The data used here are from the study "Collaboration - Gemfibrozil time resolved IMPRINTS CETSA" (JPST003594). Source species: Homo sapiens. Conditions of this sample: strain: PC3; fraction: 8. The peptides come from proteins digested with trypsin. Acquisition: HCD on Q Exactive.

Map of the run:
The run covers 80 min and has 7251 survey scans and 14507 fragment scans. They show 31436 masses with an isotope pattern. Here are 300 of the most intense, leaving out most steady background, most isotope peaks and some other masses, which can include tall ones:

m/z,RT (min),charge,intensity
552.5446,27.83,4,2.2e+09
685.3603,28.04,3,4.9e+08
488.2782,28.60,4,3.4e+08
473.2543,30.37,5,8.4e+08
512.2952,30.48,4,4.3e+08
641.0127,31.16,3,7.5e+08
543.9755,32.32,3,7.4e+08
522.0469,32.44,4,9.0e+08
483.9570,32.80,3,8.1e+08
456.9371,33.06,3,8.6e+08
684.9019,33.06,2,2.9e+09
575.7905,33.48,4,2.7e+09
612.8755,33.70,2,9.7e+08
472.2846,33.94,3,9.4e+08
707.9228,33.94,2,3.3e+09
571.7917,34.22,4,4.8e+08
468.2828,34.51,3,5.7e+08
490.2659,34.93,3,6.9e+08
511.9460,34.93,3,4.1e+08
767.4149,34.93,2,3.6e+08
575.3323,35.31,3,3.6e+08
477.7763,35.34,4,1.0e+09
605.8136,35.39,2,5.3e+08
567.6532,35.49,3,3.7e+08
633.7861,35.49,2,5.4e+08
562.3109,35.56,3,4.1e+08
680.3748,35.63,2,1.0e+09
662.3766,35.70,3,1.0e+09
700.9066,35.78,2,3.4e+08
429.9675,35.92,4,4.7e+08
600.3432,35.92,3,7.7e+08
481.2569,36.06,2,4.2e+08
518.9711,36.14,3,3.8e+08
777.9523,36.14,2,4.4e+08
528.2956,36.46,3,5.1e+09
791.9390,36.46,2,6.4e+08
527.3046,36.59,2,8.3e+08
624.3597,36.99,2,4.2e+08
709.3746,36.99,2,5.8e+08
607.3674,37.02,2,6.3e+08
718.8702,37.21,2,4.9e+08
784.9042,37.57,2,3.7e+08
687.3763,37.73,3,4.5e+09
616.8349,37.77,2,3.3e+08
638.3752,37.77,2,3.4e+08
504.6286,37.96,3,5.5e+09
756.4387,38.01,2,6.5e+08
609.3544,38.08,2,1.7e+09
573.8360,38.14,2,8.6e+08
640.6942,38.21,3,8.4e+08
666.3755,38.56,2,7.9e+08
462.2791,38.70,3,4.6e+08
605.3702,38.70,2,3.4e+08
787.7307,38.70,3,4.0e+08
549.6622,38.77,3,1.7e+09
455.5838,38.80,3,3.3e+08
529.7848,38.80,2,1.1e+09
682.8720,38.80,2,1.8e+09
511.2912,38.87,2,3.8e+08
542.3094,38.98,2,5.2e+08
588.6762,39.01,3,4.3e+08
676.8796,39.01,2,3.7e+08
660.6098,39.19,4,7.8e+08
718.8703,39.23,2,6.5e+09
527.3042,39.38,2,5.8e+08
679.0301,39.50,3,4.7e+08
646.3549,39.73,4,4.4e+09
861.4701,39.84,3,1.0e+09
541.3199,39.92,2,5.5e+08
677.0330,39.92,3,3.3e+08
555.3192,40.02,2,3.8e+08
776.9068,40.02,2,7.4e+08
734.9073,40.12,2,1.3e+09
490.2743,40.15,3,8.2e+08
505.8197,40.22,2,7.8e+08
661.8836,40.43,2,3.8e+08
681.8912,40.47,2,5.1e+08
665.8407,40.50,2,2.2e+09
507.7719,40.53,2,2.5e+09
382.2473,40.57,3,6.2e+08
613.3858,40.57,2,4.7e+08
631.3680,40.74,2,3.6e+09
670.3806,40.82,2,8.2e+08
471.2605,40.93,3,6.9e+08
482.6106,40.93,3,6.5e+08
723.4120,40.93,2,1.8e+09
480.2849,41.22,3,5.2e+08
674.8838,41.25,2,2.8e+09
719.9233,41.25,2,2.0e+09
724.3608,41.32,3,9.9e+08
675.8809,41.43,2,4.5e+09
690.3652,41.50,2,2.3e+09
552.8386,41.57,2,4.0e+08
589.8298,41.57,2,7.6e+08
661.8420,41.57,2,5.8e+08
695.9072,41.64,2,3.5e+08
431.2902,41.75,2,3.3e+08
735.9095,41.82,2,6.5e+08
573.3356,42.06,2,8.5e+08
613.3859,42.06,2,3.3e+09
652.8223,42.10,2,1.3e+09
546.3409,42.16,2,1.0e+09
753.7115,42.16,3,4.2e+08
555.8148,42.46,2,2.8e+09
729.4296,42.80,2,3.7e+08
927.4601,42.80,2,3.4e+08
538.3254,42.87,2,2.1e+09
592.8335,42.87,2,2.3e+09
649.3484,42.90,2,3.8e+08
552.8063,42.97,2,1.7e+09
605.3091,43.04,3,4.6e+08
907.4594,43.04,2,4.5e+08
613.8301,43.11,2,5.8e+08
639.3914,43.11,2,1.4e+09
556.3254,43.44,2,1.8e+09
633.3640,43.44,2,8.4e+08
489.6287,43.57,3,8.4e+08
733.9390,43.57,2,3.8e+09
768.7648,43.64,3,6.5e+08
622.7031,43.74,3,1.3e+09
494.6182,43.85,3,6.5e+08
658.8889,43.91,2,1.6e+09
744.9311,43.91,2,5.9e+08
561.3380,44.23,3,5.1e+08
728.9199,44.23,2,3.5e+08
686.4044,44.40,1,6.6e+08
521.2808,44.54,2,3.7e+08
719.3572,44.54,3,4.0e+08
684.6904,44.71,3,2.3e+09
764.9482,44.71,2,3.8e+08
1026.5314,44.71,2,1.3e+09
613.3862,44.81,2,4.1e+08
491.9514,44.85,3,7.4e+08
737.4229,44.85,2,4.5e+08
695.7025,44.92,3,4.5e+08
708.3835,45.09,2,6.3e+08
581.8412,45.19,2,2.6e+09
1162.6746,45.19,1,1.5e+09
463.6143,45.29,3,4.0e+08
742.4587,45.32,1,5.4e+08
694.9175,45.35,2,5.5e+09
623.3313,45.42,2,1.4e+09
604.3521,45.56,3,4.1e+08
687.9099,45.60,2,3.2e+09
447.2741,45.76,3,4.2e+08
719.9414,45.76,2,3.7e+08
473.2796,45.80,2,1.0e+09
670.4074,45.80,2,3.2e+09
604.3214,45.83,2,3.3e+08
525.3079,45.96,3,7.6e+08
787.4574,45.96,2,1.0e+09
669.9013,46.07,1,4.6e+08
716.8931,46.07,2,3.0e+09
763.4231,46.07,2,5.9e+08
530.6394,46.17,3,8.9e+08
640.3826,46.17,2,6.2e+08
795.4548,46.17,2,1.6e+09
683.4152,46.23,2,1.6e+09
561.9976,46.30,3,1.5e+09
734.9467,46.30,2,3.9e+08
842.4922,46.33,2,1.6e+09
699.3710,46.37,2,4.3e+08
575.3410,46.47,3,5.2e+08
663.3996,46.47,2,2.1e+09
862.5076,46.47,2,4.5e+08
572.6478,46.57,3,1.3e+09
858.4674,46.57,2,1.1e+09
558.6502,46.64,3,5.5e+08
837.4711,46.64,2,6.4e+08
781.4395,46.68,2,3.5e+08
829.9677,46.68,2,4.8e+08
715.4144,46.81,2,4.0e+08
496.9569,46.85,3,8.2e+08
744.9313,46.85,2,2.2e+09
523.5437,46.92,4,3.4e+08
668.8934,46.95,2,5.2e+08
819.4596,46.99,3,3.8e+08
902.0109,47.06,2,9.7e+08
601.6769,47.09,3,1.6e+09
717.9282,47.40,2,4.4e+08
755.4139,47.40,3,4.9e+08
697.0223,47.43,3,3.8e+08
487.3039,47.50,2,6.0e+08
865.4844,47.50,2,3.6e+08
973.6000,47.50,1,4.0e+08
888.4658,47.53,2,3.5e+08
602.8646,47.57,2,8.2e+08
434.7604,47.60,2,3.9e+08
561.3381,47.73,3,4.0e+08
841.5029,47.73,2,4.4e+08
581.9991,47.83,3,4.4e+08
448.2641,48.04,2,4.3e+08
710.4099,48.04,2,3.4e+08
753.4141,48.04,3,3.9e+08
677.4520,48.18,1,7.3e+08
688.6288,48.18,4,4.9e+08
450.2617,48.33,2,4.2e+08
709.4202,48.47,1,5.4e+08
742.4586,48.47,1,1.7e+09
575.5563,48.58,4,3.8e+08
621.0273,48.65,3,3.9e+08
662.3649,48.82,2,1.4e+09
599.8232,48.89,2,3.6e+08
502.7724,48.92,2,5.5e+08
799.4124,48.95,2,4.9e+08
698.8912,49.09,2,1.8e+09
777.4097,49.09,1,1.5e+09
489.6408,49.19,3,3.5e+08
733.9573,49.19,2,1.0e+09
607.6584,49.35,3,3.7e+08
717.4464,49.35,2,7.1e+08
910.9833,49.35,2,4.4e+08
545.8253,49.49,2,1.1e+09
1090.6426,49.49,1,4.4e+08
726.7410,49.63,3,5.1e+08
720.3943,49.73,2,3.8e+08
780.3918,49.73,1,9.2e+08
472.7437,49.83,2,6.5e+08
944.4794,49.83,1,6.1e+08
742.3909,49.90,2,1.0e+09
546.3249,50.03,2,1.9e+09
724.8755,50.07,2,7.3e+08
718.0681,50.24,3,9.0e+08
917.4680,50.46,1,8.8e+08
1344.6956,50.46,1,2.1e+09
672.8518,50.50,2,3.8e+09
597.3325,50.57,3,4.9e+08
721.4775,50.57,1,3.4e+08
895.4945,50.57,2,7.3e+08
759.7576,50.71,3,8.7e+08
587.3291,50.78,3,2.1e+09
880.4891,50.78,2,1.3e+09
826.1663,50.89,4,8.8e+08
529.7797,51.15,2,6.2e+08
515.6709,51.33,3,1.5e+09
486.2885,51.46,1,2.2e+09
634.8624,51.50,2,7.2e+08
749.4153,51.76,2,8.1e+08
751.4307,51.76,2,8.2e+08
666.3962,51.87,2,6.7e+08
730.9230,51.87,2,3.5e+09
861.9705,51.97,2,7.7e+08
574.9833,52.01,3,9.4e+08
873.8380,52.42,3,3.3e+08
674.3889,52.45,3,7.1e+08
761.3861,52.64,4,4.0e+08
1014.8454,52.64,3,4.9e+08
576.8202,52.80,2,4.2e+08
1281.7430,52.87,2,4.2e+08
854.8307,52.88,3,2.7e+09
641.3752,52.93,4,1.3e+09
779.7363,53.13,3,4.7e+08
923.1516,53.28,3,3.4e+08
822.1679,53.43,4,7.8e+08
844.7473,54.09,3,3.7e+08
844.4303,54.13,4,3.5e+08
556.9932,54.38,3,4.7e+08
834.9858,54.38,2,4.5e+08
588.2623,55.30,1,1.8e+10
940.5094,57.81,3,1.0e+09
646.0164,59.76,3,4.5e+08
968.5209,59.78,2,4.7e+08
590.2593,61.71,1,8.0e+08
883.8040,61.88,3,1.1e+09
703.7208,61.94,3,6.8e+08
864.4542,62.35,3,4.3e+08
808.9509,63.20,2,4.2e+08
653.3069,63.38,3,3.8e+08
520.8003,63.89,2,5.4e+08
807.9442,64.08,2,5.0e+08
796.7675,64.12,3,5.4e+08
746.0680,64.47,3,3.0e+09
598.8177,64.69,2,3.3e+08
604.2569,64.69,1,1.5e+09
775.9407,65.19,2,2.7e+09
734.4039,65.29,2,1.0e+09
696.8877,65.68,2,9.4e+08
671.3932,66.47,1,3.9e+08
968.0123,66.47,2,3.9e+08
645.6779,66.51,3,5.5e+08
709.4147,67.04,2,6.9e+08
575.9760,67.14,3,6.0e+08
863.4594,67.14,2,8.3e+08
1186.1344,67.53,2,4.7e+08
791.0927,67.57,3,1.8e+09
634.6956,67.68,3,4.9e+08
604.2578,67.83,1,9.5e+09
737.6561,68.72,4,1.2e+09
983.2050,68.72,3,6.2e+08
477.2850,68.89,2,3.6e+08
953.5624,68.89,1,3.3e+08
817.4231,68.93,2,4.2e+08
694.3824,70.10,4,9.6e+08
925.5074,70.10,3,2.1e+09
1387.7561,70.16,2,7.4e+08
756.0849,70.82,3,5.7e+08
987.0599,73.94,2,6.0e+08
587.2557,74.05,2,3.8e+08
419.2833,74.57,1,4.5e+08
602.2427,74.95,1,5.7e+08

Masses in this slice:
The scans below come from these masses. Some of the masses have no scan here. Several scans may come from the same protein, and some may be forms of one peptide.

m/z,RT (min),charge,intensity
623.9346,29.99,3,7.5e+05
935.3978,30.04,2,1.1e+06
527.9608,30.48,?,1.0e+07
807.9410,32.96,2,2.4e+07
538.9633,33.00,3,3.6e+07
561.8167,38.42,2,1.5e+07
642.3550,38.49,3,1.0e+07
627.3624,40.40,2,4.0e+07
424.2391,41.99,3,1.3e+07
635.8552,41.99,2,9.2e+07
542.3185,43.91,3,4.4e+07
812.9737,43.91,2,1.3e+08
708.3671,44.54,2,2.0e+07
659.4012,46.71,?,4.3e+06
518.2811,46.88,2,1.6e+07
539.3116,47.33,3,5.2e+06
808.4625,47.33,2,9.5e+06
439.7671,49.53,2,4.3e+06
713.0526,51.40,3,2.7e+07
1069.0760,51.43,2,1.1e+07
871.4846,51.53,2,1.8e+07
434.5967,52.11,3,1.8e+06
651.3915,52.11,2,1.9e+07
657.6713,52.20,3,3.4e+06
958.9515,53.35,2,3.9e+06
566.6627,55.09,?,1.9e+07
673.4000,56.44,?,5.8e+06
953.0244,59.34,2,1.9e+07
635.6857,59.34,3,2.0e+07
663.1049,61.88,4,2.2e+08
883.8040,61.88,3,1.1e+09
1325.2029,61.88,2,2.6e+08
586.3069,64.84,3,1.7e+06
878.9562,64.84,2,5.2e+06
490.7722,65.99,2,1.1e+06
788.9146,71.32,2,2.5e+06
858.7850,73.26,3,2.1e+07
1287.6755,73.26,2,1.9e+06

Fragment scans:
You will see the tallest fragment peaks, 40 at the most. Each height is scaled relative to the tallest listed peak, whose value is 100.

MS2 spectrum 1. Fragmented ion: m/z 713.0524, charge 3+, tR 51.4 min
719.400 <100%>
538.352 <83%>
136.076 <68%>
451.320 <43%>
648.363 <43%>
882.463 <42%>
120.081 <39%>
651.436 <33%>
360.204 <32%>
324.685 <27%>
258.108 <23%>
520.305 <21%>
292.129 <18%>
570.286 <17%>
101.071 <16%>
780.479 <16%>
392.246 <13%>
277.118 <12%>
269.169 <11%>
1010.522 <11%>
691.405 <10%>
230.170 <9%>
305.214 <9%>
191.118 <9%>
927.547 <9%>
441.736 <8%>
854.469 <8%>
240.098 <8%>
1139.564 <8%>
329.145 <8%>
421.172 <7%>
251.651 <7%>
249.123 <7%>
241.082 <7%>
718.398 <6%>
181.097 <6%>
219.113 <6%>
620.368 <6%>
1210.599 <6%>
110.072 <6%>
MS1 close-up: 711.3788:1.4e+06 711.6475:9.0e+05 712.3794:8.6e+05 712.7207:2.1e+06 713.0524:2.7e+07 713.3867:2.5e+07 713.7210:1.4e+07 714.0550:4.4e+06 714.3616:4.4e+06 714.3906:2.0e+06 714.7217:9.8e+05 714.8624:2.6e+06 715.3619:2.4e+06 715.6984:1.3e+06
Assignments: {"451.320": "y1", "538.352": "y2", "651.436": "y3", "780.479": "y4", "927.547": "y5", "392.246": "b1", "520.305": "b2", "648.363": "b3", "719.400": "b4", "882.463": "b5", "1010.522": "b6", "1139.564": "b7", "1210.599": "b8", "620.368": "a3", "691.405": "a4", "854.469": "a5", "191.118": "int(AF-CO)", "219.113": "int(AF)", "240.098": "int(QE-H2O)", "249.123": "int(FE-CO)", "258.108": "int(QE)", "277.118": "int(FE)", "292.129": "int(YQ)", "329.145": "int(QEA)", "421.172": "int(YQE)", "101.071": "Imm-Q", "120.081": "Imm-F", "136.076": "Imm-Y", "305.214": "cleaved tag"}
Sequence: [TMTpro]-SQQAYQEAFEISK[TMTpro]
Certainty: 0.99
Also possible: none

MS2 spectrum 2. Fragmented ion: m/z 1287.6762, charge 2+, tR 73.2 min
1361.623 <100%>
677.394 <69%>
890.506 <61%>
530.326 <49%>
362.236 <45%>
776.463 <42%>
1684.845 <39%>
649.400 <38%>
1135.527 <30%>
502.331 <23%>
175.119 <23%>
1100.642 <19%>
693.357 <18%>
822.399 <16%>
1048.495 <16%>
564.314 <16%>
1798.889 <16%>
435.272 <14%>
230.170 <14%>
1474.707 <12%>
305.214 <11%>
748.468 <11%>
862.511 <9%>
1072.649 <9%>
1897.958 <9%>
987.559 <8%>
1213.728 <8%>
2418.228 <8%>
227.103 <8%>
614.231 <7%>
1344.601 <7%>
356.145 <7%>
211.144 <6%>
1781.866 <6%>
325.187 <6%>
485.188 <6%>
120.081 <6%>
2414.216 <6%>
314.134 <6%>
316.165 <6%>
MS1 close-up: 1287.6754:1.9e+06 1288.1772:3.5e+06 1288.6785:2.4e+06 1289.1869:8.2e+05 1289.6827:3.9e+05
Assignments: {"175.119": "y1", "435.272": "y3", "564.314": "y4", "693.357": "y5", "822.399": "y6", "1048.495": "y8", "1135.527": "y9", "1361.623": "y11", "1474.707": "y12", "1684.845": "y14", "1798.889": "y15", "1897.958": "y16", "362.236": "b1", "530.326": "b3", "677.394": "b4", "776.463": "b5", "890.506": "b6", "987.559": "b7", "1100.642": "b8", "1213.728": "b9", "1344.601": "y11-NH3", "1781.866": "y15-NH3", "502.331": "a3", "649.400": "a4", "748.468": "a5", "862.511": "a6", "1072.649": "a8", "211.144": "int(PL)", "227.103": "int(PE)", "314.134": "int(PES)", "316.165": "int(PAF)", "325.187": "int(NPL)", "356.145": "int(PEE)", "485.188": "int(PEEE)", "614.231": "int(PEEEE)", "120.081": "Imm-F", "305.214": "cleaved tag"}
Sequence: [TMTpro]-GPAFVNPLIPESPEEEELFR
Certainty: 0.99
Also possible: none

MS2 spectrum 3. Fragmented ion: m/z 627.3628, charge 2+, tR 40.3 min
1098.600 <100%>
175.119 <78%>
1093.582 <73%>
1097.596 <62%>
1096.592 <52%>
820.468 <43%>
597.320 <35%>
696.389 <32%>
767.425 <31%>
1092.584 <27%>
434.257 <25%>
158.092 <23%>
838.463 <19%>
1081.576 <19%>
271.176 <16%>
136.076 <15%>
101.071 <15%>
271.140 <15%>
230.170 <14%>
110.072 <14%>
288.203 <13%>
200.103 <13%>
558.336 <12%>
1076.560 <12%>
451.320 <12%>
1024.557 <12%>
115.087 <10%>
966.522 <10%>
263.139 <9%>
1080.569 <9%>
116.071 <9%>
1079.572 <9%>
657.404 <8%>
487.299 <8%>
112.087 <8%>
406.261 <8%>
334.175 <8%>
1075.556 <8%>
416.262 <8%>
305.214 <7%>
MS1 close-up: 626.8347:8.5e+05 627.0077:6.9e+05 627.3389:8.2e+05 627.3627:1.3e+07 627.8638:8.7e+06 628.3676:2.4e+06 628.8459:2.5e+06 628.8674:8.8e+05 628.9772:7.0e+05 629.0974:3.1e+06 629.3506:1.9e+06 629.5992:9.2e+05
Assignments: {"175.119": "y1", "288.203": "y2", "416.262": "y3", "487.299": "y4", "558.336": "y5", "657.404": "y6", "820.468": "y7", "434.257": "b1", "597.320": "b2", "696.389": "b3", "767.425": "b4", "838.463": "b5", "966.522": "b6", "158.092": "y1-NH3", "271.176": "y2-NH3", "406.261": "a1", "200.103": "int(AQ)", "263.139": "int(YV)", "271.140": "int(AAQ)", "334.175": "int(YVA)", "101.071": "Imm-Q", "112.087": "Imm-R-NH3", "136.076": "Imm-Y", "305.214": "cleaved tag"}
Sequence: [TMTpro]-EYVAAQLR
Certainty: 0.99
Also possible: none

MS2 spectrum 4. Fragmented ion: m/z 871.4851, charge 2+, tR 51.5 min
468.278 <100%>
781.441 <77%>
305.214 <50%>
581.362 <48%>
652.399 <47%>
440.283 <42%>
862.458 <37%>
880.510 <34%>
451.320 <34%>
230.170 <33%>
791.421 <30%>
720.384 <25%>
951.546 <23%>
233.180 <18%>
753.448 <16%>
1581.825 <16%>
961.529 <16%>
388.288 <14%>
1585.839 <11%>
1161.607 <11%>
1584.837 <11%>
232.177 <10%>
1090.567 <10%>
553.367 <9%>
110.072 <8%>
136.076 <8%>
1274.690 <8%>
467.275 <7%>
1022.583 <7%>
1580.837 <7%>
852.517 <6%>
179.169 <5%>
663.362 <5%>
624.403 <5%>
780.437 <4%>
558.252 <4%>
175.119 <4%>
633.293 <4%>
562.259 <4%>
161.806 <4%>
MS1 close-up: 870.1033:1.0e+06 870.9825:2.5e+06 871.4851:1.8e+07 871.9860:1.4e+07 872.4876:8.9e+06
Assignments: {"451.320": "y1", "663.362": "y3", "720.384": "y4", "791.421": "y5", "862.458": "y6", "961.529": "y7", "1090.567": "y8", "1161.607": "y9", "1274.690": "y10", "468.278": "b1", "581.362": "b2", "652.399": "b3", "781.441": "b4", "880.510": "b5", "951.546": "b6", "1022.583": "b7", "440.283": "a1", "553.367": "a2", "624.403": "a3", "753.448": "a4", "852.517": "a5", "136.076": "Imm-Y", "305.214": "cleaved tag"}
Sequence: [TMTpro]-YLAEVAAGD[Dehydrated]DK[TMTpro]
Certainty: 0.45
Also possible: [TMTpro]-YLAEVAAGDD[Dehydrated]K[TMTpro] (0.45)
Localization is not certain.

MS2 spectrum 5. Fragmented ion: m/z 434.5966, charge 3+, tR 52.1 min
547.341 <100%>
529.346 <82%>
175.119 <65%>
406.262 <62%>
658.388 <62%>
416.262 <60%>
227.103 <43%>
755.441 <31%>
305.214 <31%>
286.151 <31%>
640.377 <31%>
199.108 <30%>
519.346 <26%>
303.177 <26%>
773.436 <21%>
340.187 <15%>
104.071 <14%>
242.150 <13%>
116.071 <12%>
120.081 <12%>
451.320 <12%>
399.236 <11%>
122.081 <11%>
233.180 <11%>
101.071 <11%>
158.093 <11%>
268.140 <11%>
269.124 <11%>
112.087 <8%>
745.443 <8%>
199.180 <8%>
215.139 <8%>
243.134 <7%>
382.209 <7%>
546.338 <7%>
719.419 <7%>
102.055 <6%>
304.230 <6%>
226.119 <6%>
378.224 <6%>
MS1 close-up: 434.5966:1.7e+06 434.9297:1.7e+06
Assignments: {"175.119": "y1", "303.177": "y2", "416.262": "y3", "529.346": "y4", "658.388": "y5", "755.441": "y6", "378.224": "y6 2+", "547.341": "b2", "773.436": "b4", "158.093": "y1-NH3", "286.151": "y2-NH3", "399.236": "y3-NH3", "640.377": "y5-H2O", "406.262": "a1", "519.346": "a2", "745.443": "a4", "199.108": "int(PE-CO)", "215.139": "int(EL-CO)", "227.103": "int(PE)", "242.150": "int(LQ)", "243.134": "int(EL)", "340.187": "int(LPE)", "101.071": "Imm-Q", "102.055": "Imm-E", "112.087": "Imm-R-NH3", "305.214": "cleaved tag"}
Sequence: [TMTpro]-ELPELLQR
Certainty: 0.99
Also possible: none

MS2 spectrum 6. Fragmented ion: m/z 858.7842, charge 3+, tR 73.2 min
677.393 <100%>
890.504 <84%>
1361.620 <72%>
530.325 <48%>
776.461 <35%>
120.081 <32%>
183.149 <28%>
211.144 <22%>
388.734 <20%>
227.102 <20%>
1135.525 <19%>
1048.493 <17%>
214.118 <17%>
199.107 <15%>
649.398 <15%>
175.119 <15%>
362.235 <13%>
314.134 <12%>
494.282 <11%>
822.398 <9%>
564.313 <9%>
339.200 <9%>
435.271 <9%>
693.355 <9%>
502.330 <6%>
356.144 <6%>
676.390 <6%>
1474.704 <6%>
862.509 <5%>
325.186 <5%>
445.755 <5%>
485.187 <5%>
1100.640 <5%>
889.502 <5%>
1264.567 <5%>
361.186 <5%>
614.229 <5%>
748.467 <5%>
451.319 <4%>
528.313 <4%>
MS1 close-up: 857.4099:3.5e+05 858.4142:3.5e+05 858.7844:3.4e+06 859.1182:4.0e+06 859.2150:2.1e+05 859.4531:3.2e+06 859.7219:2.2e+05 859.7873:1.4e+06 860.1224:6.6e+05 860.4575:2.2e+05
Same neutral mass as scan 2, at another charge and at about the same time. Recurring here: that scan's y3, y4, y5, y6, y8, y9, y11 and y12.
Assignments: {"175.119": "y1", "435.271": "y3", "564.313": "y4", "693.355": "y5", "822.398": "y6", "1048.493": "y8", "1135.525": "y9", "1264.567": "y10", "1361.620": "y11", "1474.704": "y12", "362.235": "b1", "530.325": "b3", "677.393": "b4", "776.461": "b5", "890.504": "b6", "1100.640": "b8", "502.330": "a3", "649.398": "a4", "748.467": "a5", "862.509": "a6", "183.149": "int(PL-CO)", "199.107": "int(PE-CO)", "211.144": "int(PL)", "214.118": "int(VN)", "227.102": "int(PE)", "314.134": "int(PES)", "325.186": "int(NPL)", "356.144": "int(PEE)", "361.186": "int(FVN)", "485.187": "int(PEEE)", "614.229": "int(PEEEE)", "120.081": "Imm-F"}
Sequence: [TMTpro]-GPAFVNPLIPESPEEEELFR
Certainty: 0.99
Also possible: none

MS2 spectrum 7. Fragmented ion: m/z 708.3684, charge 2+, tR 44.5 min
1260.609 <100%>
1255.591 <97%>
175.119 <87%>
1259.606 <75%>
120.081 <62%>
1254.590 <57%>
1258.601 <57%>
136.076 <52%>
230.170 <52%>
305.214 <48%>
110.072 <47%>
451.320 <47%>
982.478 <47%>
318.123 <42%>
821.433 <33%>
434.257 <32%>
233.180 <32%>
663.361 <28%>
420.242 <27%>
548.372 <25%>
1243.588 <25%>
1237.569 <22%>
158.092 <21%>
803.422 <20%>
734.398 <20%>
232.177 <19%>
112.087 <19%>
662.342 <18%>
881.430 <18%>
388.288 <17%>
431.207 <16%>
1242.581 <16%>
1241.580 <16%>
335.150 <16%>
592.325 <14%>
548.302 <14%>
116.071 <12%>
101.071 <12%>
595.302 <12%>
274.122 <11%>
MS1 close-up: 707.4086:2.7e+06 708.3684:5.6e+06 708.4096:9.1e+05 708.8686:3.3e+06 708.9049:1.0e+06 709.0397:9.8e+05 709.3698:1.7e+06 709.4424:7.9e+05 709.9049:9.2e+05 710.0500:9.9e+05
Assignments: {"175.119": "y1", "335.150": "y2", "595.302": "y4", "881.430": "y8", "982.478": "y9", "434.257": "b1", "592.325": "b3", "663.361": "b4", "734.398": "b5", "821.433": "b6", "158.092": "y1-NH3", "318.123": "y2-NH3", "431.207": "y3-NH3", "803.422": "b6-H2O", "112.087": "Imm-R-NH3", "120.081": "Imm-F", "305.214": "cleaved tag"}
Sequence: [TMTpro]-ETGAASFLC[Carbamidomethyl]R
Certainty: 0.99
Also possible: none

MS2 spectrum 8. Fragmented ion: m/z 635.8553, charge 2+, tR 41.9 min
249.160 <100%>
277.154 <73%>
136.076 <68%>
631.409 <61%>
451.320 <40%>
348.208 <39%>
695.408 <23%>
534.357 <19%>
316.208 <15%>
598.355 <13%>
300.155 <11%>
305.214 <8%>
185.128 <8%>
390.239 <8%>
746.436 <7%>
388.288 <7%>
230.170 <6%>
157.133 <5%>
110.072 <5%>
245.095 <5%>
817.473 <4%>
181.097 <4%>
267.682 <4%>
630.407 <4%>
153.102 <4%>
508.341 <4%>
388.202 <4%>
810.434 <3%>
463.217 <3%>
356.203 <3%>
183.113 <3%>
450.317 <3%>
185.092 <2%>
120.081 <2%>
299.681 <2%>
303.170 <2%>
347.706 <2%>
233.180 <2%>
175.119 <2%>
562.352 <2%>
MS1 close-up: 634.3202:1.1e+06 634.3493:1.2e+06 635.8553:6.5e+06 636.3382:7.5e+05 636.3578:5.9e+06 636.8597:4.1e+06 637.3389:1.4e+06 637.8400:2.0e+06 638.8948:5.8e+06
Assignments: {"451.320": "y1", "598.355": "y2", "695.408": "y3", "810.434": "y4", "277.154": "b2", "390.239": "b3", "534.357": "y2-CH4SO", "631.409": "y3-CH4SO", "746.436": "y4-CH4SO", "817.473": "y5-CH4SO", "249.160": "a2", "157.133": "int(LA-CO)", "185.128": "int(LA)", "245.095": "int(PM[Oxidation])", "300.155": "int(LAD)", "463.217": "int(YLAD)", "136.076": "Imm-Y", "305.214": "cleaved tag"}
Sequence: LYLADPM[Oxidation]K[TMTpro]
Certainty: 0.99
Also possible: none

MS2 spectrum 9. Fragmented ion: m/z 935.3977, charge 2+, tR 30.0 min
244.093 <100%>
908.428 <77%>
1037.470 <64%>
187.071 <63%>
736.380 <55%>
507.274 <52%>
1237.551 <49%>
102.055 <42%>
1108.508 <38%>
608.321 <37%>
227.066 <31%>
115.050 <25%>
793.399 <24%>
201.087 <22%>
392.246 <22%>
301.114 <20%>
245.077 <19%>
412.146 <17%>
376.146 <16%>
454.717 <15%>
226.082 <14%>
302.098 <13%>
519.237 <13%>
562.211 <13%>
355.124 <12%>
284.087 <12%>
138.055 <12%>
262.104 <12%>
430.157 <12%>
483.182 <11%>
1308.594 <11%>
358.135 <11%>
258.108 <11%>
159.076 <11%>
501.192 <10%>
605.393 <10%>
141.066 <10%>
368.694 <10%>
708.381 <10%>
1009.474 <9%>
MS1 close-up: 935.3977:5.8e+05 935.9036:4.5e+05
Assignments: {"262.104": "y2", "376.146": "y4", "562.211": "y6", "392.246": "b1", "507.274": "b2", "608.321": "b3", "736.380": "b4", "793.399": "b5", "908.428": "b6", "1037.470": "b7", "1108.508": "b8", "1237.551": "b9", "1308.594": "b10", "115.050": "y1-H2O", "244.093": "y2-H2O", "245.077": "y2-NH3", "301.114": "y3-H2O", "302.098": "y3-NH3", "358.135": "y4-H2O", "708.381": "a4", "1009.474": "a7", "159.076": "int(GE-CO)", "187.071": "int(GE)", "201.087": "int(EA)", "258.108": "int(EAG)", "430.157": "int(QGDE)", "102.055": "Imm-E"}
Sequence: [TMTpro]-SDTQGDEAEAGEGGEN
Certainty: 0.99
Also possible: none

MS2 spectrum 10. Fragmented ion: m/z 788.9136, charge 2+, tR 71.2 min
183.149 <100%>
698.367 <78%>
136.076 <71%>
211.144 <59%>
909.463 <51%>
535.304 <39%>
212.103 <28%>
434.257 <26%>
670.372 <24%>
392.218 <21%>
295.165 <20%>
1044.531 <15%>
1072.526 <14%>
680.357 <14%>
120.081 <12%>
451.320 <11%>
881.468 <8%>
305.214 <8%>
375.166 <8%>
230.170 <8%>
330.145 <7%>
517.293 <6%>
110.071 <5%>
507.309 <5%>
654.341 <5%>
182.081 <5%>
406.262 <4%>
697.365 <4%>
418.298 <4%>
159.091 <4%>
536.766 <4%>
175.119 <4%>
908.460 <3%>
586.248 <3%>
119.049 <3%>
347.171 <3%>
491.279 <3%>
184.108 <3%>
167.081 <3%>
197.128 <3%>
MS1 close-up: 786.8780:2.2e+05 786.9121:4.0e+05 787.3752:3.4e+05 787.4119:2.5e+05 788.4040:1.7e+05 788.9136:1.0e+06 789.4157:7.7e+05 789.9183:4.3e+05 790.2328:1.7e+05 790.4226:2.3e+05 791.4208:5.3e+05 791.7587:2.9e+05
Assignments: {"182.081": "y1", "295.165": "y2", "392.218": "y3", "434.257": "b1", "535.304": "b2", "698.367": "b3", "909.463": "b5", "1072.526": "b6", "517.293": "b2-H2O", "680.357": "b3-H2O", "406.262": "a1", "507.309": "a2", "670.372": "a3", "881.468": "a5", "1044.531": "a6", "183.149": "int(LP-CO)", "184.108": "int(PN-CO)", "211.144": "int(LP)", "212.103": "int(PN)", "375.166": "int(YPN)", "136.076": "Imm-Y", "305.214": "cleaved tag"}
Sequence: [TMTpro]-ETYPNYLPLY
Certainty: 0.99
Also possible: none

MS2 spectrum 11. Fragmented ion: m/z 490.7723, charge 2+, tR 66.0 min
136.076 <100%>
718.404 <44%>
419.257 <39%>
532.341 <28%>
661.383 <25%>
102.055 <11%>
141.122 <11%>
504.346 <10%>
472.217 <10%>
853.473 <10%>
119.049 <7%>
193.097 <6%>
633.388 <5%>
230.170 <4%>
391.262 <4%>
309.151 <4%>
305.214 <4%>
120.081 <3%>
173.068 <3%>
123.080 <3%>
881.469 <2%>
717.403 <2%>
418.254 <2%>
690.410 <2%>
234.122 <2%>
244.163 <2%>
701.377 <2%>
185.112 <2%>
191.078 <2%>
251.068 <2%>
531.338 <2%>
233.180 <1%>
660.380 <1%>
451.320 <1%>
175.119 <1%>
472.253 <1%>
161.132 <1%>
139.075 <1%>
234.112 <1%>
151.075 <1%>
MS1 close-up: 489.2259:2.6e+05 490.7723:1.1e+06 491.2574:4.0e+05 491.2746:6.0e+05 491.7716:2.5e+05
Assignments: -
Sequence: unknown

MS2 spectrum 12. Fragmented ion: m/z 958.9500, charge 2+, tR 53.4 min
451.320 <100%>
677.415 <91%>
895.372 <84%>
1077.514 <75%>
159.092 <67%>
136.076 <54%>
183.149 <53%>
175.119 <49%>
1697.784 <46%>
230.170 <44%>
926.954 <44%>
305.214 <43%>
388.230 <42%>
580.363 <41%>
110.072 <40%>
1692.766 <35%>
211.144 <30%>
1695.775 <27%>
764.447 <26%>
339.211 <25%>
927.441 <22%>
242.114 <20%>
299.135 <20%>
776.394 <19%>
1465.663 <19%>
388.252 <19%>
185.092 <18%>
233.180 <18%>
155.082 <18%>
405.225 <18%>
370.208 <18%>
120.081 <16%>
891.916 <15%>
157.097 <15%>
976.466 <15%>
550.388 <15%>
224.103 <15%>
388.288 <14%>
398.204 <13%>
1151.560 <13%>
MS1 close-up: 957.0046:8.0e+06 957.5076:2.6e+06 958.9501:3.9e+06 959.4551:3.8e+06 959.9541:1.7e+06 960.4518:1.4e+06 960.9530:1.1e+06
Assignments: {"175.119": "y1", "388.230": "y4", "976.466": "y8", "1077.514": "y9", "1465.663": "y12", "776.394": "b4-CH4SO", "926.954": "precursor-CH4SO 2+", "159.092": "Imm-W", "305.214": "cleaved tag"}
Sequence: [TMTpro]-M[Oxidation]LC[Carbamidomethyl]DTWC[Carbamidomethyl]IEAAAR
Certainty: 0.90
Also possible: none

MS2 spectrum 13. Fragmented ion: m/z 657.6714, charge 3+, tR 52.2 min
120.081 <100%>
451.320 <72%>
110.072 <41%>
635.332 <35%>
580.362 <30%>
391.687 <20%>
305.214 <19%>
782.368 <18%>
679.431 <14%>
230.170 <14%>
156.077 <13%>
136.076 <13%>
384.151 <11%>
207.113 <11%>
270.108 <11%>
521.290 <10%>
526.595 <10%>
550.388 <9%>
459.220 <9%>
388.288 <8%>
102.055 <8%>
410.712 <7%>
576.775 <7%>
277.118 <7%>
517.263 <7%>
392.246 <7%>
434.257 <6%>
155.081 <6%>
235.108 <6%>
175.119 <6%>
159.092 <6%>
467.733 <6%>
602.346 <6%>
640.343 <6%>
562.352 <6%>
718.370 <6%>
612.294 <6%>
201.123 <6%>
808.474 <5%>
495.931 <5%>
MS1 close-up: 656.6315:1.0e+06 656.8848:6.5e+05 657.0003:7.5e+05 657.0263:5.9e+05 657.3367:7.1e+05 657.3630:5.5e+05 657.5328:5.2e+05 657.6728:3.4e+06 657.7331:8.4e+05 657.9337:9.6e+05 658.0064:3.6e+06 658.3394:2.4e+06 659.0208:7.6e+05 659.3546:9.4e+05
Assignments: {"451.320": "y1", "580.362": "y2", "679.431": "y3", "808.474": "y4", "392.246": "b1", "521.290": "b2", "635.332": "b3", "782.368": "b4", "562.352": "y2-H2O", "718.370": "b4-CH4SO", "207.113": "int(FS-CO)", "235.108": "int(FS)", "277.118": "int(FE)", "102.055": "Imm-E", "120.081": "Imm-F", "305.214": "cleaved tag"}
Sequence: [TMTpro]-SENM[Oxidation]FSFEVEK[TMTpro]
Certainty: 0.99
Also possible: none

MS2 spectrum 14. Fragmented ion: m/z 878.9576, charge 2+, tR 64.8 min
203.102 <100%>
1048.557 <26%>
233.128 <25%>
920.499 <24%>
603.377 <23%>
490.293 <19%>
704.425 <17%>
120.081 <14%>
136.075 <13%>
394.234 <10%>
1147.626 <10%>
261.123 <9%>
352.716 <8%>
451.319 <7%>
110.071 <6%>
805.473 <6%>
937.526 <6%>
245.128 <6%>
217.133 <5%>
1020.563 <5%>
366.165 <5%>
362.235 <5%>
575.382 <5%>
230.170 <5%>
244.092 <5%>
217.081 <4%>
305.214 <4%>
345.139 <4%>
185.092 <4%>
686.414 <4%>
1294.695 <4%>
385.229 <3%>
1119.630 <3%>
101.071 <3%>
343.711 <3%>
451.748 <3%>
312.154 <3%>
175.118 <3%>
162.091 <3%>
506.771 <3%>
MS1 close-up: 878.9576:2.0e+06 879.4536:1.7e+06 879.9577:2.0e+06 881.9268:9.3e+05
Assignments: {"203.102": "y2", "366.165": "y3", "362.235": "b1", "490.293": "b2", "603.377": "b3", "704.425": "b4", "805.473": "b5", "920.499": "b6", "1048.557": "b7", "1147.626": "b8", "1294.695": "b9", "185.092": "y2-H2O", "686.414": "b4-H2O", "575.382": "a3", "1020.563": "a7", "1119.630": "a8", "217.081": "int(TD)", "217.133": "int(FP-CO)", "233.128": "int(PY-CO)", "244.092": "int(DQ)", "245.128": "int(FP)", "261.123": "int(PY)", "345.139": "int(TDQ)", "101.071": "Imm-Q", "120.081": "Imm-F", "136.075": "Imm-Y", "305.214": "cleaved tag"}
Sequence: [TMTpro]-GQLTTDQVFPYPS
Certainty: 0.99
Also possible: none

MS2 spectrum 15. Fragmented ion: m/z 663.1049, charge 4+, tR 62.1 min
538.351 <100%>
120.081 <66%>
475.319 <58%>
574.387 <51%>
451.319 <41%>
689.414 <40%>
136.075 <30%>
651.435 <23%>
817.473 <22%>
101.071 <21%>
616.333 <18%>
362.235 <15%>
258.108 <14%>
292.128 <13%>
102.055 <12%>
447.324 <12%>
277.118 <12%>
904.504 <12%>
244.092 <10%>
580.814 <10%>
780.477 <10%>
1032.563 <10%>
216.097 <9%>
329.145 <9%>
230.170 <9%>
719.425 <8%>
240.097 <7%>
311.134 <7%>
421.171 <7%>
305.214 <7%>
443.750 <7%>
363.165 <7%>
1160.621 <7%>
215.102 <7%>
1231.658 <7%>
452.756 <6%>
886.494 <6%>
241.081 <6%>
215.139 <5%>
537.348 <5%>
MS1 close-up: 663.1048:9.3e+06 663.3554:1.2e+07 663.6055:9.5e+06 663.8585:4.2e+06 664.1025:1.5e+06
Compared with scan 1, this peptide measures about 512.26 Da heavier. Recurring here: that scan's y1, y2, y3 and y4. Moved by the same mass: that scan's b1 to 904.504 (b6 here), b2 to 1032.563 (b7 here), b3 to 1160.621 (b8 here), b4 to 1231.658 (b9 here).
Assignments: {"451.319": "y1", "538.351": "y2", "651.435": "y3", "780.477": "y4", "362.235": "b1", "475.319": "b2", "574.387": "b3", "689.414": "b4", "817.473": "b5", "904.504": "b6", "1032.563": "b7", "1160.621": "b8", "1231.658": "b9", "886.494": "b6-H2O", "447.324": "a2", "215.102": "int(VD)", "216.097": "int(QS)", "240.097": "int(QE-H2O)", "244.092": "int(DQ)", "258.108": "int(QE)", "277.118": "int(FE)", "292.128": "int(YQ)", "311.134": "int(QEA-H2O)", "329.145": "int(QEA)", "363.165": "int(QAY)", "421.171": "int(YQE)", "101.071": "Imm-Q", "102.055": "Imm-E", "120.081": "Imm-F", "136.075": "Imm-Y", "305.214": "cleaved tag"}
Sequence: [TMTpro]-GIVDQSQQAYQEAFEISK[TMTpro]
Certainty: 0.99
Also possible: none

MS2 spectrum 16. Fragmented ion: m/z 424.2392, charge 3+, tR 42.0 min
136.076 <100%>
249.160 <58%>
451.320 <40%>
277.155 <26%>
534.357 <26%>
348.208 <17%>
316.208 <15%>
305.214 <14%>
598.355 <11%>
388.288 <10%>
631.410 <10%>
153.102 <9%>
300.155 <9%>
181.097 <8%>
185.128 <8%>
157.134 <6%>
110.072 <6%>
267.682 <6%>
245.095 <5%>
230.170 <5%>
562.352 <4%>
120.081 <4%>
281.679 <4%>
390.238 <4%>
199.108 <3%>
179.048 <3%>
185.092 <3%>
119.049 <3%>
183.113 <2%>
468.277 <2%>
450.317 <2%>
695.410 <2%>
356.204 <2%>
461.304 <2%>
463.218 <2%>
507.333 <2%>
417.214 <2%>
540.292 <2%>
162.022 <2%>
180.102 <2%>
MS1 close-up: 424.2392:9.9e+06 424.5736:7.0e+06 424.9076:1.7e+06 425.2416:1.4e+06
Same neutral mass as scan 8, at another charge and at about the same time. Shared peaks include that scan's b2, b3, y1, y2 and y3.
Assignments: {"451.320": "y1", "598.355": "y2", "695.410": "y3", "348.208": "y3 2+", "277.155": "b2", "390.238": "b3", "534.357": "y2-CH4SO", "631.410": "y3-CH4SO", "316.208": "y3-CH4SO 2+", "249.160": "a2", "157.134": "int(LA-CO)", "185.128": "int(LA)", "245.095": "int(PM[Oxidation])", "300.155": "int(LAD)", "463.218": "int(YLAD)", "136.076": "Imm-Y", "305.214": "cleaved tag"}
Sequence: LYLADPM[Oxidation]K[TMTpro]
Certainty: 0.98
Also possible: none

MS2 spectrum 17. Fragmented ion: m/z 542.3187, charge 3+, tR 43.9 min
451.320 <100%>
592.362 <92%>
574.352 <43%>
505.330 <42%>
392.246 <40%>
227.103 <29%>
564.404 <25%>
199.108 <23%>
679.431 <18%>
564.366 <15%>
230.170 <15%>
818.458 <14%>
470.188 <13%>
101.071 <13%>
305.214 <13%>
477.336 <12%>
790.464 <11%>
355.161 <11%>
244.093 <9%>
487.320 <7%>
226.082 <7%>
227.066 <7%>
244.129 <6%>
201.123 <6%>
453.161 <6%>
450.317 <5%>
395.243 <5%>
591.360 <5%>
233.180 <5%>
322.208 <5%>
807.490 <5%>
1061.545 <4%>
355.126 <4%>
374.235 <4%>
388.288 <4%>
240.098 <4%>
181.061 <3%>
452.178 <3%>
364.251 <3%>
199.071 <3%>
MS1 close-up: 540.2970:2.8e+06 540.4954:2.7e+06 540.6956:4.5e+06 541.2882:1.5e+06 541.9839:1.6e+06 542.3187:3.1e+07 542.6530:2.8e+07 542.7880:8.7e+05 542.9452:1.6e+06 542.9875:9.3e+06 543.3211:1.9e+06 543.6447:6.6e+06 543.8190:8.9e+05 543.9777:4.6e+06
Assignments: {"451.320": "y1", "564.404": "y2", "679.431": "y3", "807.490": "y4", "392.246": "b1", "505.330": "b2", "592.362": "b3", "818.458": "b5", "1061.545": "b7", "790.464": "y4-NH3", "395.243": "y4-H2O 2+", "487.320": "b2-H2O", "574.352": "b3-H2O", "364.251": "a1", "477.336": "a2", "564.366": "a3", "199.108": "int(PE-CO)", "201.123": "int(LS)", "227.103": "int(PE)", "244.093": "int(QD)", "355.161": "int(PEQ)", "470.188": "int(PEQD)", "101.071": "Imm-Q", "305.214": "cleaved tag"}
Sequence: [TMTpro]-SLSPEQDIK[TMTpro]
Certainty: 0.99
Also possible: none

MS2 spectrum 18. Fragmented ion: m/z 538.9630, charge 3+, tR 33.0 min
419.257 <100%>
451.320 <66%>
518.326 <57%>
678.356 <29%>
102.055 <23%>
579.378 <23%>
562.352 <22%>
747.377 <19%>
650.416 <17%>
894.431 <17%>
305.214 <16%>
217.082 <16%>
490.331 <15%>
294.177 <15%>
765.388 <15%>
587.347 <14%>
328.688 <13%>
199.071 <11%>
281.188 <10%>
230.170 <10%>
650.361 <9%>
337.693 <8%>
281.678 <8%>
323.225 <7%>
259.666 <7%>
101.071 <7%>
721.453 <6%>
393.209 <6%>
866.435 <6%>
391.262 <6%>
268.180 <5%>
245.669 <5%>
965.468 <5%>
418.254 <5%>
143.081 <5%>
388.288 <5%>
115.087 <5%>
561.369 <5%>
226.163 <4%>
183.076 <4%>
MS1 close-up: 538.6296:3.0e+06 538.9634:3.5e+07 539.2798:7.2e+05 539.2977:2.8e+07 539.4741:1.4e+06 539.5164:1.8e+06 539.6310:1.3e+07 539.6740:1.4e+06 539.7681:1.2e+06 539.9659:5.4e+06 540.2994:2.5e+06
Assignments: {"451.320": "y1", "226.163": "y1 2+", "579.378": "y2", "650.416": "y3", "721.453": "y4", "419.257": "b1", "518.326": "b2", "678.356": "b3", "765.388": "b4", "894.431": "b5", "965.468": "b6", "561.369": "y2-H2O", "562.352": "y2-NH3", "281.678": "y2-NH3 2+", "747.377": "b4-H2O", "391.262": "a1", "490.331": "a2", "650.361": "a3", "866.435": "a5", "115.087": "int(AA-CO)", "143.081": "int(AA)", "199.071": "int(SE-H2O)", "217.082": "int(SE)", "101.071": "Imm-Q", "102.055": "Imm-E", "305.214": "cleaved tag"}
Sequence: [TMTpro]-NVC[Carbamidomethyl]SEAAQK[TMTpro]
Certainty: 0.99
Also possible: none

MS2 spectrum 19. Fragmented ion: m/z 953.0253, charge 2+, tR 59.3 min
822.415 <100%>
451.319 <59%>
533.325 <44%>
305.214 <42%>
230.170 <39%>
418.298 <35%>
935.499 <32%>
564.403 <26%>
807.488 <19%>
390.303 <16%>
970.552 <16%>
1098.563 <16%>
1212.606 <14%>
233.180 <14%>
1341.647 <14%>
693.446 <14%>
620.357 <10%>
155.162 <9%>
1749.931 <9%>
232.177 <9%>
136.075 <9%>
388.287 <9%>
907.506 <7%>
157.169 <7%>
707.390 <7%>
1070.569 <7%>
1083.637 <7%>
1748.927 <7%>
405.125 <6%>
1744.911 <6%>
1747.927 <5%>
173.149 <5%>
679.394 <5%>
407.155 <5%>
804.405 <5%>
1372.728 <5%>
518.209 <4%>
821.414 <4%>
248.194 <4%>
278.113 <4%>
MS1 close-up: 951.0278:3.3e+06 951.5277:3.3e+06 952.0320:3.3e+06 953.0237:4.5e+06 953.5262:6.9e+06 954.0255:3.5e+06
Assignments: {"451.319": "y1", "564.403": "y2", "693.446": "y3", "807.488": "y4", "970.552": "y5", "1083.637": "y6", "1372.728": "y9", "418.298": "b1", "533.325": "b2", "620.357": "b3", "707.390": "b4", "822.415": "b5", "935.499": "b6", "1098.563": "b7", "1212.606": "b8", "1341.647": "b9", "804.405": "b5-H2O", "390.303": "a1", "679.394": "a4", "907.506": "a6", "1070.569": "a7", "278.113": "int(YN)", "405.125": "int(DSSD)", "407.155": "int(YNE)", "136.075": "Imm-Y", "305.214": "cleaved tag"}
Sequence: [TMTpro]-LDSSDIYNELK[TMTpro]
Certainty: 0.99
Also possible: none

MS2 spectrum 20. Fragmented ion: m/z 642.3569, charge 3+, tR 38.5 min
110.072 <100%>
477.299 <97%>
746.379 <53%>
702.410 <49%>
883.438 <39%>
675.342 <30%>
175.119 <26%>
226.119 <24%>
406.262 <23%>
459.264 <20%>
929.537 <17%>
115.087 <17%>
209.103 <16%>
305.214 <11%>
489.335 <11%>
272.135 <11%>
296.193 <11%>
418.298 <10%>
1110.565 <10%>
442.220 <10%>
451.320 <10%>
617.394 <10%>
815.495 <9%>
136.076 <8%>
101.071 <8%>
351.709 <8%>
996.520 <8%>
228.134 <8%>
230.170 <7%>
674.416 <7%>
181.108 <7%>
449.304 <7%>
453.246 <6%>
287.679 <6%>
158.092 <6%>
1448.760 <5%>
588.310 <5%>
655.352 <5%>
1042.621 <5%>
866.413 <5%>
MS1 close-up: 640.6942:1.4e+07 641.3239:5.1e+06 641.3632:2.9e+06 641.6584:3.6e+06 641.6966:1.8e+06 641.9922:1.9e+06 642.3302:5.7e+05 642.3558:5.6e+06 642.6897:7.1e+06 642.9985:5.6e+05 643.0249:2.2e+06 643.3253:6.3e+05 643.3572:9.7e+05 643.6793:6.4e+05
Assignments: {"175.119": "y1", "459.264": "y4", "588.310": "y5", "675.342": "y6", "746.379": "y7", "883.438": "y8", "442.220": "y8 2+", "996.520": "y9", "1110.565": "y10", "1448.760": "y13", "406.262": "b1", "477.299": "b2", "702.410": "b4", "815.495": "b5", "929.537": "b6", "1042.621": "b7", "158.092": "y1-NH3", "272.135": "y2-NH3", "866.413": "y8-NH3", "449.304": "a2", "674.416": "a4", "181.108": "int(HA-CO)", "209.103": "int(HA)", "226.119": "int(PQ)", "228.134": "int(LN)", "453.246": "int(PQLN)", "101.071": "Imm-Q", "110.072": "Imm-H", "305.214": "cleaved tag"}
Sequence: [TMTpro]-TAPQLNIHASEGINR
Certainty: 0.99
Also possible: none

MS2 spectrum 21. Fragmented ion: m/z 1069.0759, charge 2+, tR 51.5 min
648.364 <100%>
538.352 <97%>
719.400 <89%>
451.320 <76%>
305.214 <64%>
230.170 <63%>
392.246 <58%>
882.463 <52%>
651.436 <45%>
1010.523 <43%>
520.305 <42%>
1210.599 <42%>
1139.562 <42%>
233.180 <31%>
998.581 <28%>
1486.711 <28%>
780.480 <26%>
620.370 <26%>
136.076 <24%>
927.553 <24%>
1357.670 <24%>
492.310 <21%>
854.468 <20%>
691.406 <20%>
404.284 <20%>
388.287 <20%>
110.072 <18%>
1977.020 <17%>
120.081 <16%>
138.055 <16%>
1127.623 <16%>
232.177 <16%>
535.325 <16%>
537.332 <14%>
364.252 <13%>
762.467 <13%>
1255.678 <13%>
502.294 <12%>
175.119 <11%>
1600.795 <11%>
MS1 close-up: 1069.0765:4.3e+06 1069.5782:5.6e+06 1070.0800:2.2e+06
Same neutral mass as scan 1, in a different charge state and at about the same time. The peaks in common include that scan's b6, b7, b8, y1, y2, y3, y4 and y5.
Assignments: {"451.320": "y1", "538.352": "y2", "651.436": "y3", "780.480": "y4", "927.553": "y5", "998.581": "y6", "1127.623": "y7", "1255.678": "y8", "392.246": "b1", "520.305": "b2", "648.364": "b3", "719.400": "b4", "882.463": "b5", "1010.523": "b6", "1139.562": "b7", "1210.599": "b8", "1357.670": "b9", "1486.711": "b10", "762.467": "y4-H2O", "502.294": "b2-H2O", "364.252": "a1", "492.310": "a2", "620.370": "a3", "691.406": "a4", "854.468": "a5", "120.081": "Imm-F", "136.076": "Imm-Y", "305.214": "cleaved tag"}
Sequence: [TMTpro]-SQQAYQEAFEISK[TMTpro]
Certainty: 0.99
Also possible: none

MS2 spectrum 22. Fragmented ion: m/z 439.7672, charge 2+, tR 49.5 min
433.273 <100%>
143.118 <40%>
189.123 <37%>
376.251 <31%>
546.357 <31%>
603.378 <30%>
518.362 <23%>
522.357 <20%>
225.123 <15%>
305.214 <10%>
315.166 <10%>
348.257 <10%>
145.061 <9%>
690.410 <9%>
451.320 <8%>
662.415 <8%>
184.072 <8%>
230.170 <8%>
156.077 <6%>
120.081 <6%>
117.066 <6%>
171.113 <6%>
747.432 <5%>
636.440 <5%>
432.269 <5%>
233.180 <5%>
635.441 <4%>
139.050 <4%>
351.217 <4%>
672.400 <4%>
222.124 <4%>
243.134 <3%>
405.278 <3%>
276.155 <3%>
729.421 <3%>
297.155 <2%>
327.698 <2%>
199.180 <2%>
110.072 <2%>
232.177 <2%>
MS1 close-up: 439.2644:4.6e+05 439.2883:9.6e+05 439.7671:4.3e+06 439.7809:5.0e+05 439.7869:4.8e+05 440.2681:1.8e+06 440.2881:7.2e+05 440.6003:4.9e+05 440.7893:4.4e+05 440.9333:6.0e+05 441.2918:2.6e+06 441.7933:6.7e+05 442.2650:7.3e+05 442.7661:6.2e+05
Assignments: {"189.123": "y2", "276.155": "y3", "376.251": "b1", "433.273": "b2", "546.357": "b3", "603.378": "b4", "690.410": "b5", "747.432": "b6", "171.113": "y2-H2O", "315.166": "y4-H2O", "672.400": "b5-H2O", "729.421": "b6-H2O", "348.257": "a1", "405.278": "a2", "518.362": "a3", "662.415": "a5", "117.066": "int(GS-CO)", "145.061": "int(GS)", "305.214": "cleaved tag"}
Sequence: [TMTpro]-AGLGSGL
Certainty: 0.98
Also possible: none

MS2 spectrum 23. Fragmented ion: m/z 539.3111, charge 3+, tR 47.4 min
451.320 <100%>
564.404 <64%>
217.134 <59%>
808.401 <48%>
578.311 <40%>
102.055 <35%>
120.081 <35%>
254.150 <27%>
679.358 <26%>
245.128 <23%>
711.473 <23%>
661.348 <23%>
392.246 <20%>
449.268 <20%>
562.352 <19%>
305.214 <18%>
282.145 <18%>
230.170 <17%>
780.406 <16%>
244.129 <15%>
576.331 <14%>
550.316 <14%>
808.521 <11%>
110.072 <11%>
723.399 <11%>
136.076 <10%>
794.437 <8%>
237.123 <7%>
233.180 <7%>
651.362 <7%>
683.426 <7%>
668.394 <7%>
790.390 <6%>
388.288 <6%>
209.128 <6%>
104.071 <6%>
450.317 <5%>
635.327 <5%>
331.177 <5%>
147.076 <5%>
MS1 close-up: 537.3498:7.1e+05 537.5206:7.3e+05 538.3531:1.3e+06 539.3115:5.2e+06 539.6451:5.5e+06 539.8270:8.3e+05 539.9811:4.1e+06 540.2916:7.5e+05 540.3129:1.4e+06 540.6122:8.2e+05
Assignments: {"451.320": "y1", "564.404": "y2", "711.473": "y3", "808.521": "y4", "392.246": "b1", "449.268": "b2", "578.311": "b3", "679.358": "b4", "808.401": "b5", "661.348": "b4-H2O", "790.390": "b5-H2O", "550.316": "a3", "651.362": "a4", "780.406": "a5", "217.134": "int(PF-CO)", "245.128": "int(PF)", "102.055": "Imm-E", "120.081": "Imm-F", "305.214": "cleaved tag"}
Sequence: [TMTpro]-SGETEPFLK[TMTpro]
Certainty: 0.99
Also possible: none

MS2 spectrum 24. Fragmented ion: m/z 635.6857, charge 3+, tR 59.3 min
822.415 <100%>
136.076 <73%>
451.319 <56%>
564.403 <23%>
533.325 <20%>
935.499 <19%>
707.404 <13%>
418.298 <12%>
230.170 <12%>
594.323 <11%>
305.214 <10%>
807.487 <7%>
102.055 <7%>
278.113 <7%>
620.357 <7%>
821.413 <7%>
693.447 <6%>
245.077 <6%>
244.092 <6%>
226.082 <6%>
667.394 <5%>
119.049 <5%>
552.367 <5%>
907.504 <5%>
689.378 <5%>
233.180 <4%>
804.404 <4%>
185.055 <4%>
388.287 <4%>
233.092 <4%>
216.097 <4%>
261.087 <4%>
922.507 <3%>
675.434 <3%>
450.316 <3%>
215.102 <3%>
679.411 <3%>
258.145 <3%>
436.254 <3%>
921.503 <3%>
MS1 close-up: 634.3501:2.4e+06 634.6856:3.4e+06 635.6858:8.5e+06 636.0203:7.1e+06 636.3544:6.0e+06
The same neutral mass as scan 19, in a different charge state and at about the same time. Shared peaks include that scan's b2, b3, b5, b6, y1, y2, y3 and y4.
Assignments: {"451.319": "y1", "564.403": "y2", "693.447": "y3", "807.487": "y4", "418.298": "b1", "533.325": "b2", "620.357": "b3", "822.415": "b5", "935.499": "b6", "675.434": "y3-H2O", "689.378": "b4-H2O", "804.404": "b5-H2O", "907.504": "a6", "216.097": "int(NE-CO)", "226.082": "int(NE-H2O)", "244.092": "int(NE)", "278.113": "int(YN)", "102.055": "Imm-E", "136.076": "Imm-Y", "305.214": "cleaved tag"}
Sequence: [TMTpro]-LDSSDIYNELK[TMTpro]
Certainty: 0.99
Also possible: none
Probably co-isolated: [TMTpro]-MTGLVDEAIDTK[TMTpro], charge 3, m/z 634.35; its peaks: y2 552.367, b3 594.323, y3 667.394, b4 707.404, b6 921.503

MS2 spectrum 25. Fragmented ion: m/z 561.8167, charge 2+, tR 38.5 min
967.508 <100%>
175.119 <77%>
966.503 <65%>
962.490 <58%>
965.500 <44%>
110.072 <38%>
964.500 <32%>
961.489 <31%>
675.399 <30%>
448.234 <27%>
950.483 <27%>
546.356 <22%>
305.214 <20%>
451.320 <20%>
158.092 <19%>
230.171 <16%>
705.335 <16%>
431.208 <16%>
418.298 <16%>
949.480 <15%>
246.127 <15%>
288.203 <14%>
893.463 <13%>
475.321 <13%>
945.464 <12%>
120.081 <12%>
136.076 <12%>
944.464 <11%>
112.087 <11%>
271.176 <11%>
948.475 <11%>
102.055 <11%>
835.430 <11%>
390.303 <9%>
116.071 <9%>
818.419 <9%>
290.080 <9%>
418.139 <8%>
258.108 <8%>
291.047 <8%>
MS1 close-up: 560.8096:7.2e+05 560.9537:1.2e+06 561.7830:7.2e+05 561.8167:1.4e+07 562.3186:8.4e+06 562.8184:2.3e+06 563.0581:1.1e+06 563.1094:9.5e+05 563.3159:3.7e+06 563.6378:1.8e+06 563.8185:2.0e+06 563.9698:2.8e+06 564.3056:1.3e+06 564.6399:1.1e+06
Assignments: {"175.119": "y1", "288.203": "y2", "448.234": "y3", "705.335": "y6", "418.298": "b1", "475.321": "b2", "546.356": "b3", "675.399": "b4", "835.430": "b5", "158.092": "y1-NH3", "271.176": "y2-NH3", "431.208": "y3-NH3", "390.303": "a1", "258.108": "int(GAE)", "418.139": "int(GAEC[Carbamidomethyl])", "102.055": "Imm-E", "112.087": "Imm-R-NH3", "305.214": "cleaved tag"}
Sequence: [TMTpro]-LGAEC[Carbamidomethyl]LR
Certainty: 0.99
Also possible: none

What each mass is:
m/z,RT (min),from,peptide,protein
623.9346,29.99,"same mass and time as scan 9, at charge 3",[TMTpro]-SDTQGDEAEAGEGGEN,YWHAZ
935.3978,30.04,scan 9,[TMTpro]-SDTQGDEAEAGEGGEN,YWHAZ
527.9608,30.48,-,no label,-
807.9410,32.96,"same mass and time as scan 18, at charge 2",[TMTpro]-NVC[Carbamidomethyl]SEAAQK[TMTpro],RPE
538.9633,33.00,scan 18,[TMTpro]-NVC[Carbamidomethyl]SEAAQK[TMTpro],RPE
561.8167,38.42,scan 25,[TMTpro]-LGAEC[Carbamidomethyl]LR,RPE
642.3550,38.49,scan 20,[TMTpro]-TAPQLNIHASEGINR,TPP2
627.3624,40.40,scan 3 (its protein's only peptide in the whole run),[TMTpro]-EYVAAQLR,SAFB2 (rests on one peptide)
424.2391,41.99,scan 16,LYLADPM[Oxidation]K[TMTpro],SRP9
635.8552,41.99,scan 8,LYLADPM[Oxidation]K[TMTpro],SRP9
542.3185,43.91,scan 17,[TMTpro]-SLSPEQDIK[TMTpro],ACOT9
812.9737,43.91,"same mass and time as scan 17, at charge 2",[TMTpro]-SLSPEQDIK[TMTpro],ACOT9
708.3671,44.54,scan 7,[TMTpro]-ETGAASFLC[Carbamidomethyl]R,TPP2
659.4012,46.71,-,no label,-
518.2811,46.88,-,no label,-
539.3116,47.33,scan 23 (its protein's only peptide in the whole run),[TMTpro]-SGETEPFLK[TMTpro],BCL9L (rests on one peptide)
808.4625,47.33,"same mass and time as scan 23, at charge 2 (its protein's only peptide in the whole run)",[TMTpro]-SGETEPFLK[TMTpro],BCL9L (rests on one peptide)
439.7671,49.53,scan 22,[TMTpro]-AGLGSGL,ACADVL (or a close relative)
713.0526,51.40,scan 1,[TMTpro]-SQQAYQEAFEISK[TMTpro],YWHAZ (or a close relative)
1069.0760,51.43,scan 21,[TMTpro]-SQQAYQEAFEISK[TMTpro],YWHAZ (or a close relative)
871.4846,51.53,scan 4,[TMTpro]-YLAEVAAGD[Dehydrated]DK[TMTpro] (site uncertain),YWHAZ
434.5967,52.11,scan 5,[TMTpro]-ELPELLQR,PDCD6IP
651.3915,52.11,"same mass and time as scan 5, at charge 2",[TMTpro]-ELPELLQR,PDCD6IP
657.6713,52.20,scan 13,[TMTpro]-SENM[Oxidation]FSFEVEK[TMTpro],TARS1
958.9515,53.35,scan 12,[TMTpro]-M[Oxidation]LC[Carbamidomethyl]DTWC[Carbamidomethyl]IEAAAR,ACADVL
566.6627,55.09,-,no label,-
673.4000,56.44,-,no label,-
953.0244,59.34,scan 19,[TMTpro]-LDSSDIYNELK[TMTpro],TPP2
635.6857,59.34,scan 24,[TMTpro]-LDSSDIYNELK[TMTpro],TPP2
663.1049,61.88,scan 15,[TMTpro]-GIVDQSQQAYQEAFEISK[TMTpro],YWHAZ
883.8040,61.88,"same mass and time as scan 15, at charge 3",[TMTpro]-GIVDQSQQAYQEAFEISK[TMTpro],YWHAZ
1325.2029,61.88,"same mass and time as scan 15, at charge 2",[TMTpro]-GIVDQSQQAYQEAFEISK[TMTpro],YWHAZ
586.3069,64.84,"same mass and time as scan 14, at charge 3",[TMTpro]-GQLTTDQVFPYPS,ACADVL
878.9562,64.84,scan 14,[TMTpro]-GQLTTDQVFPYPS,ACADVL
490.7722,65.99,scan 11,no label,-
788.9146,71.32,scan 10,[TMTpro]-ETYPNYLPLY,TPP2
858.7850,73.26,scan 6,[TMTpro]-GPAFVNPLIPESPEEEELFR,ACOT9
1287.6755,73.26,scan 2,[TMTpro]-GPAFVNPLIPESPEEEELFR,ACOT9

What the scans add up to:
- Scans 1, 4, 9, 15 and 21: 4 peptides of 14-3-3 protein zeta/delta (YWHAZ, P63104). These scans cover residues 128-138, 140-157 and 230-245 of its 245 residues. 1 of the peptides could also come from a close relative.
- Scans 2, 6 and 17: 2 peptides of Acyl-coenzyme A thioesterase 9, mitochondrial (ACOT9, Q9Y305). These scans cover residues 158-166 and 212-231 of its 439 residues.
- Scans 7, 10, 19, 20 and 24: 4 peptides of Tripeptidyl-peptidase 2 (TPP2, P29144). These scans cover residues 20-29, 758-772 and 1036-1056 of its 1249 residues.
- Scans 12, 14 and 22: 3 peptides of Very long-chain specific acyl-CoA dehydrogenase, mitochondrial (ACADVL, P49748). These scans cover residues 80-92, 513-519 and 601-613 of its 655 residues. 1 of the peptides could also come from a close relative.
- Scans 18 and 25: 2 peptides of Ribulose-phosphate 3-epimerase (RPE, Q96AT9). These scans cover residues 19-25 and 215-223 of its 228 residues.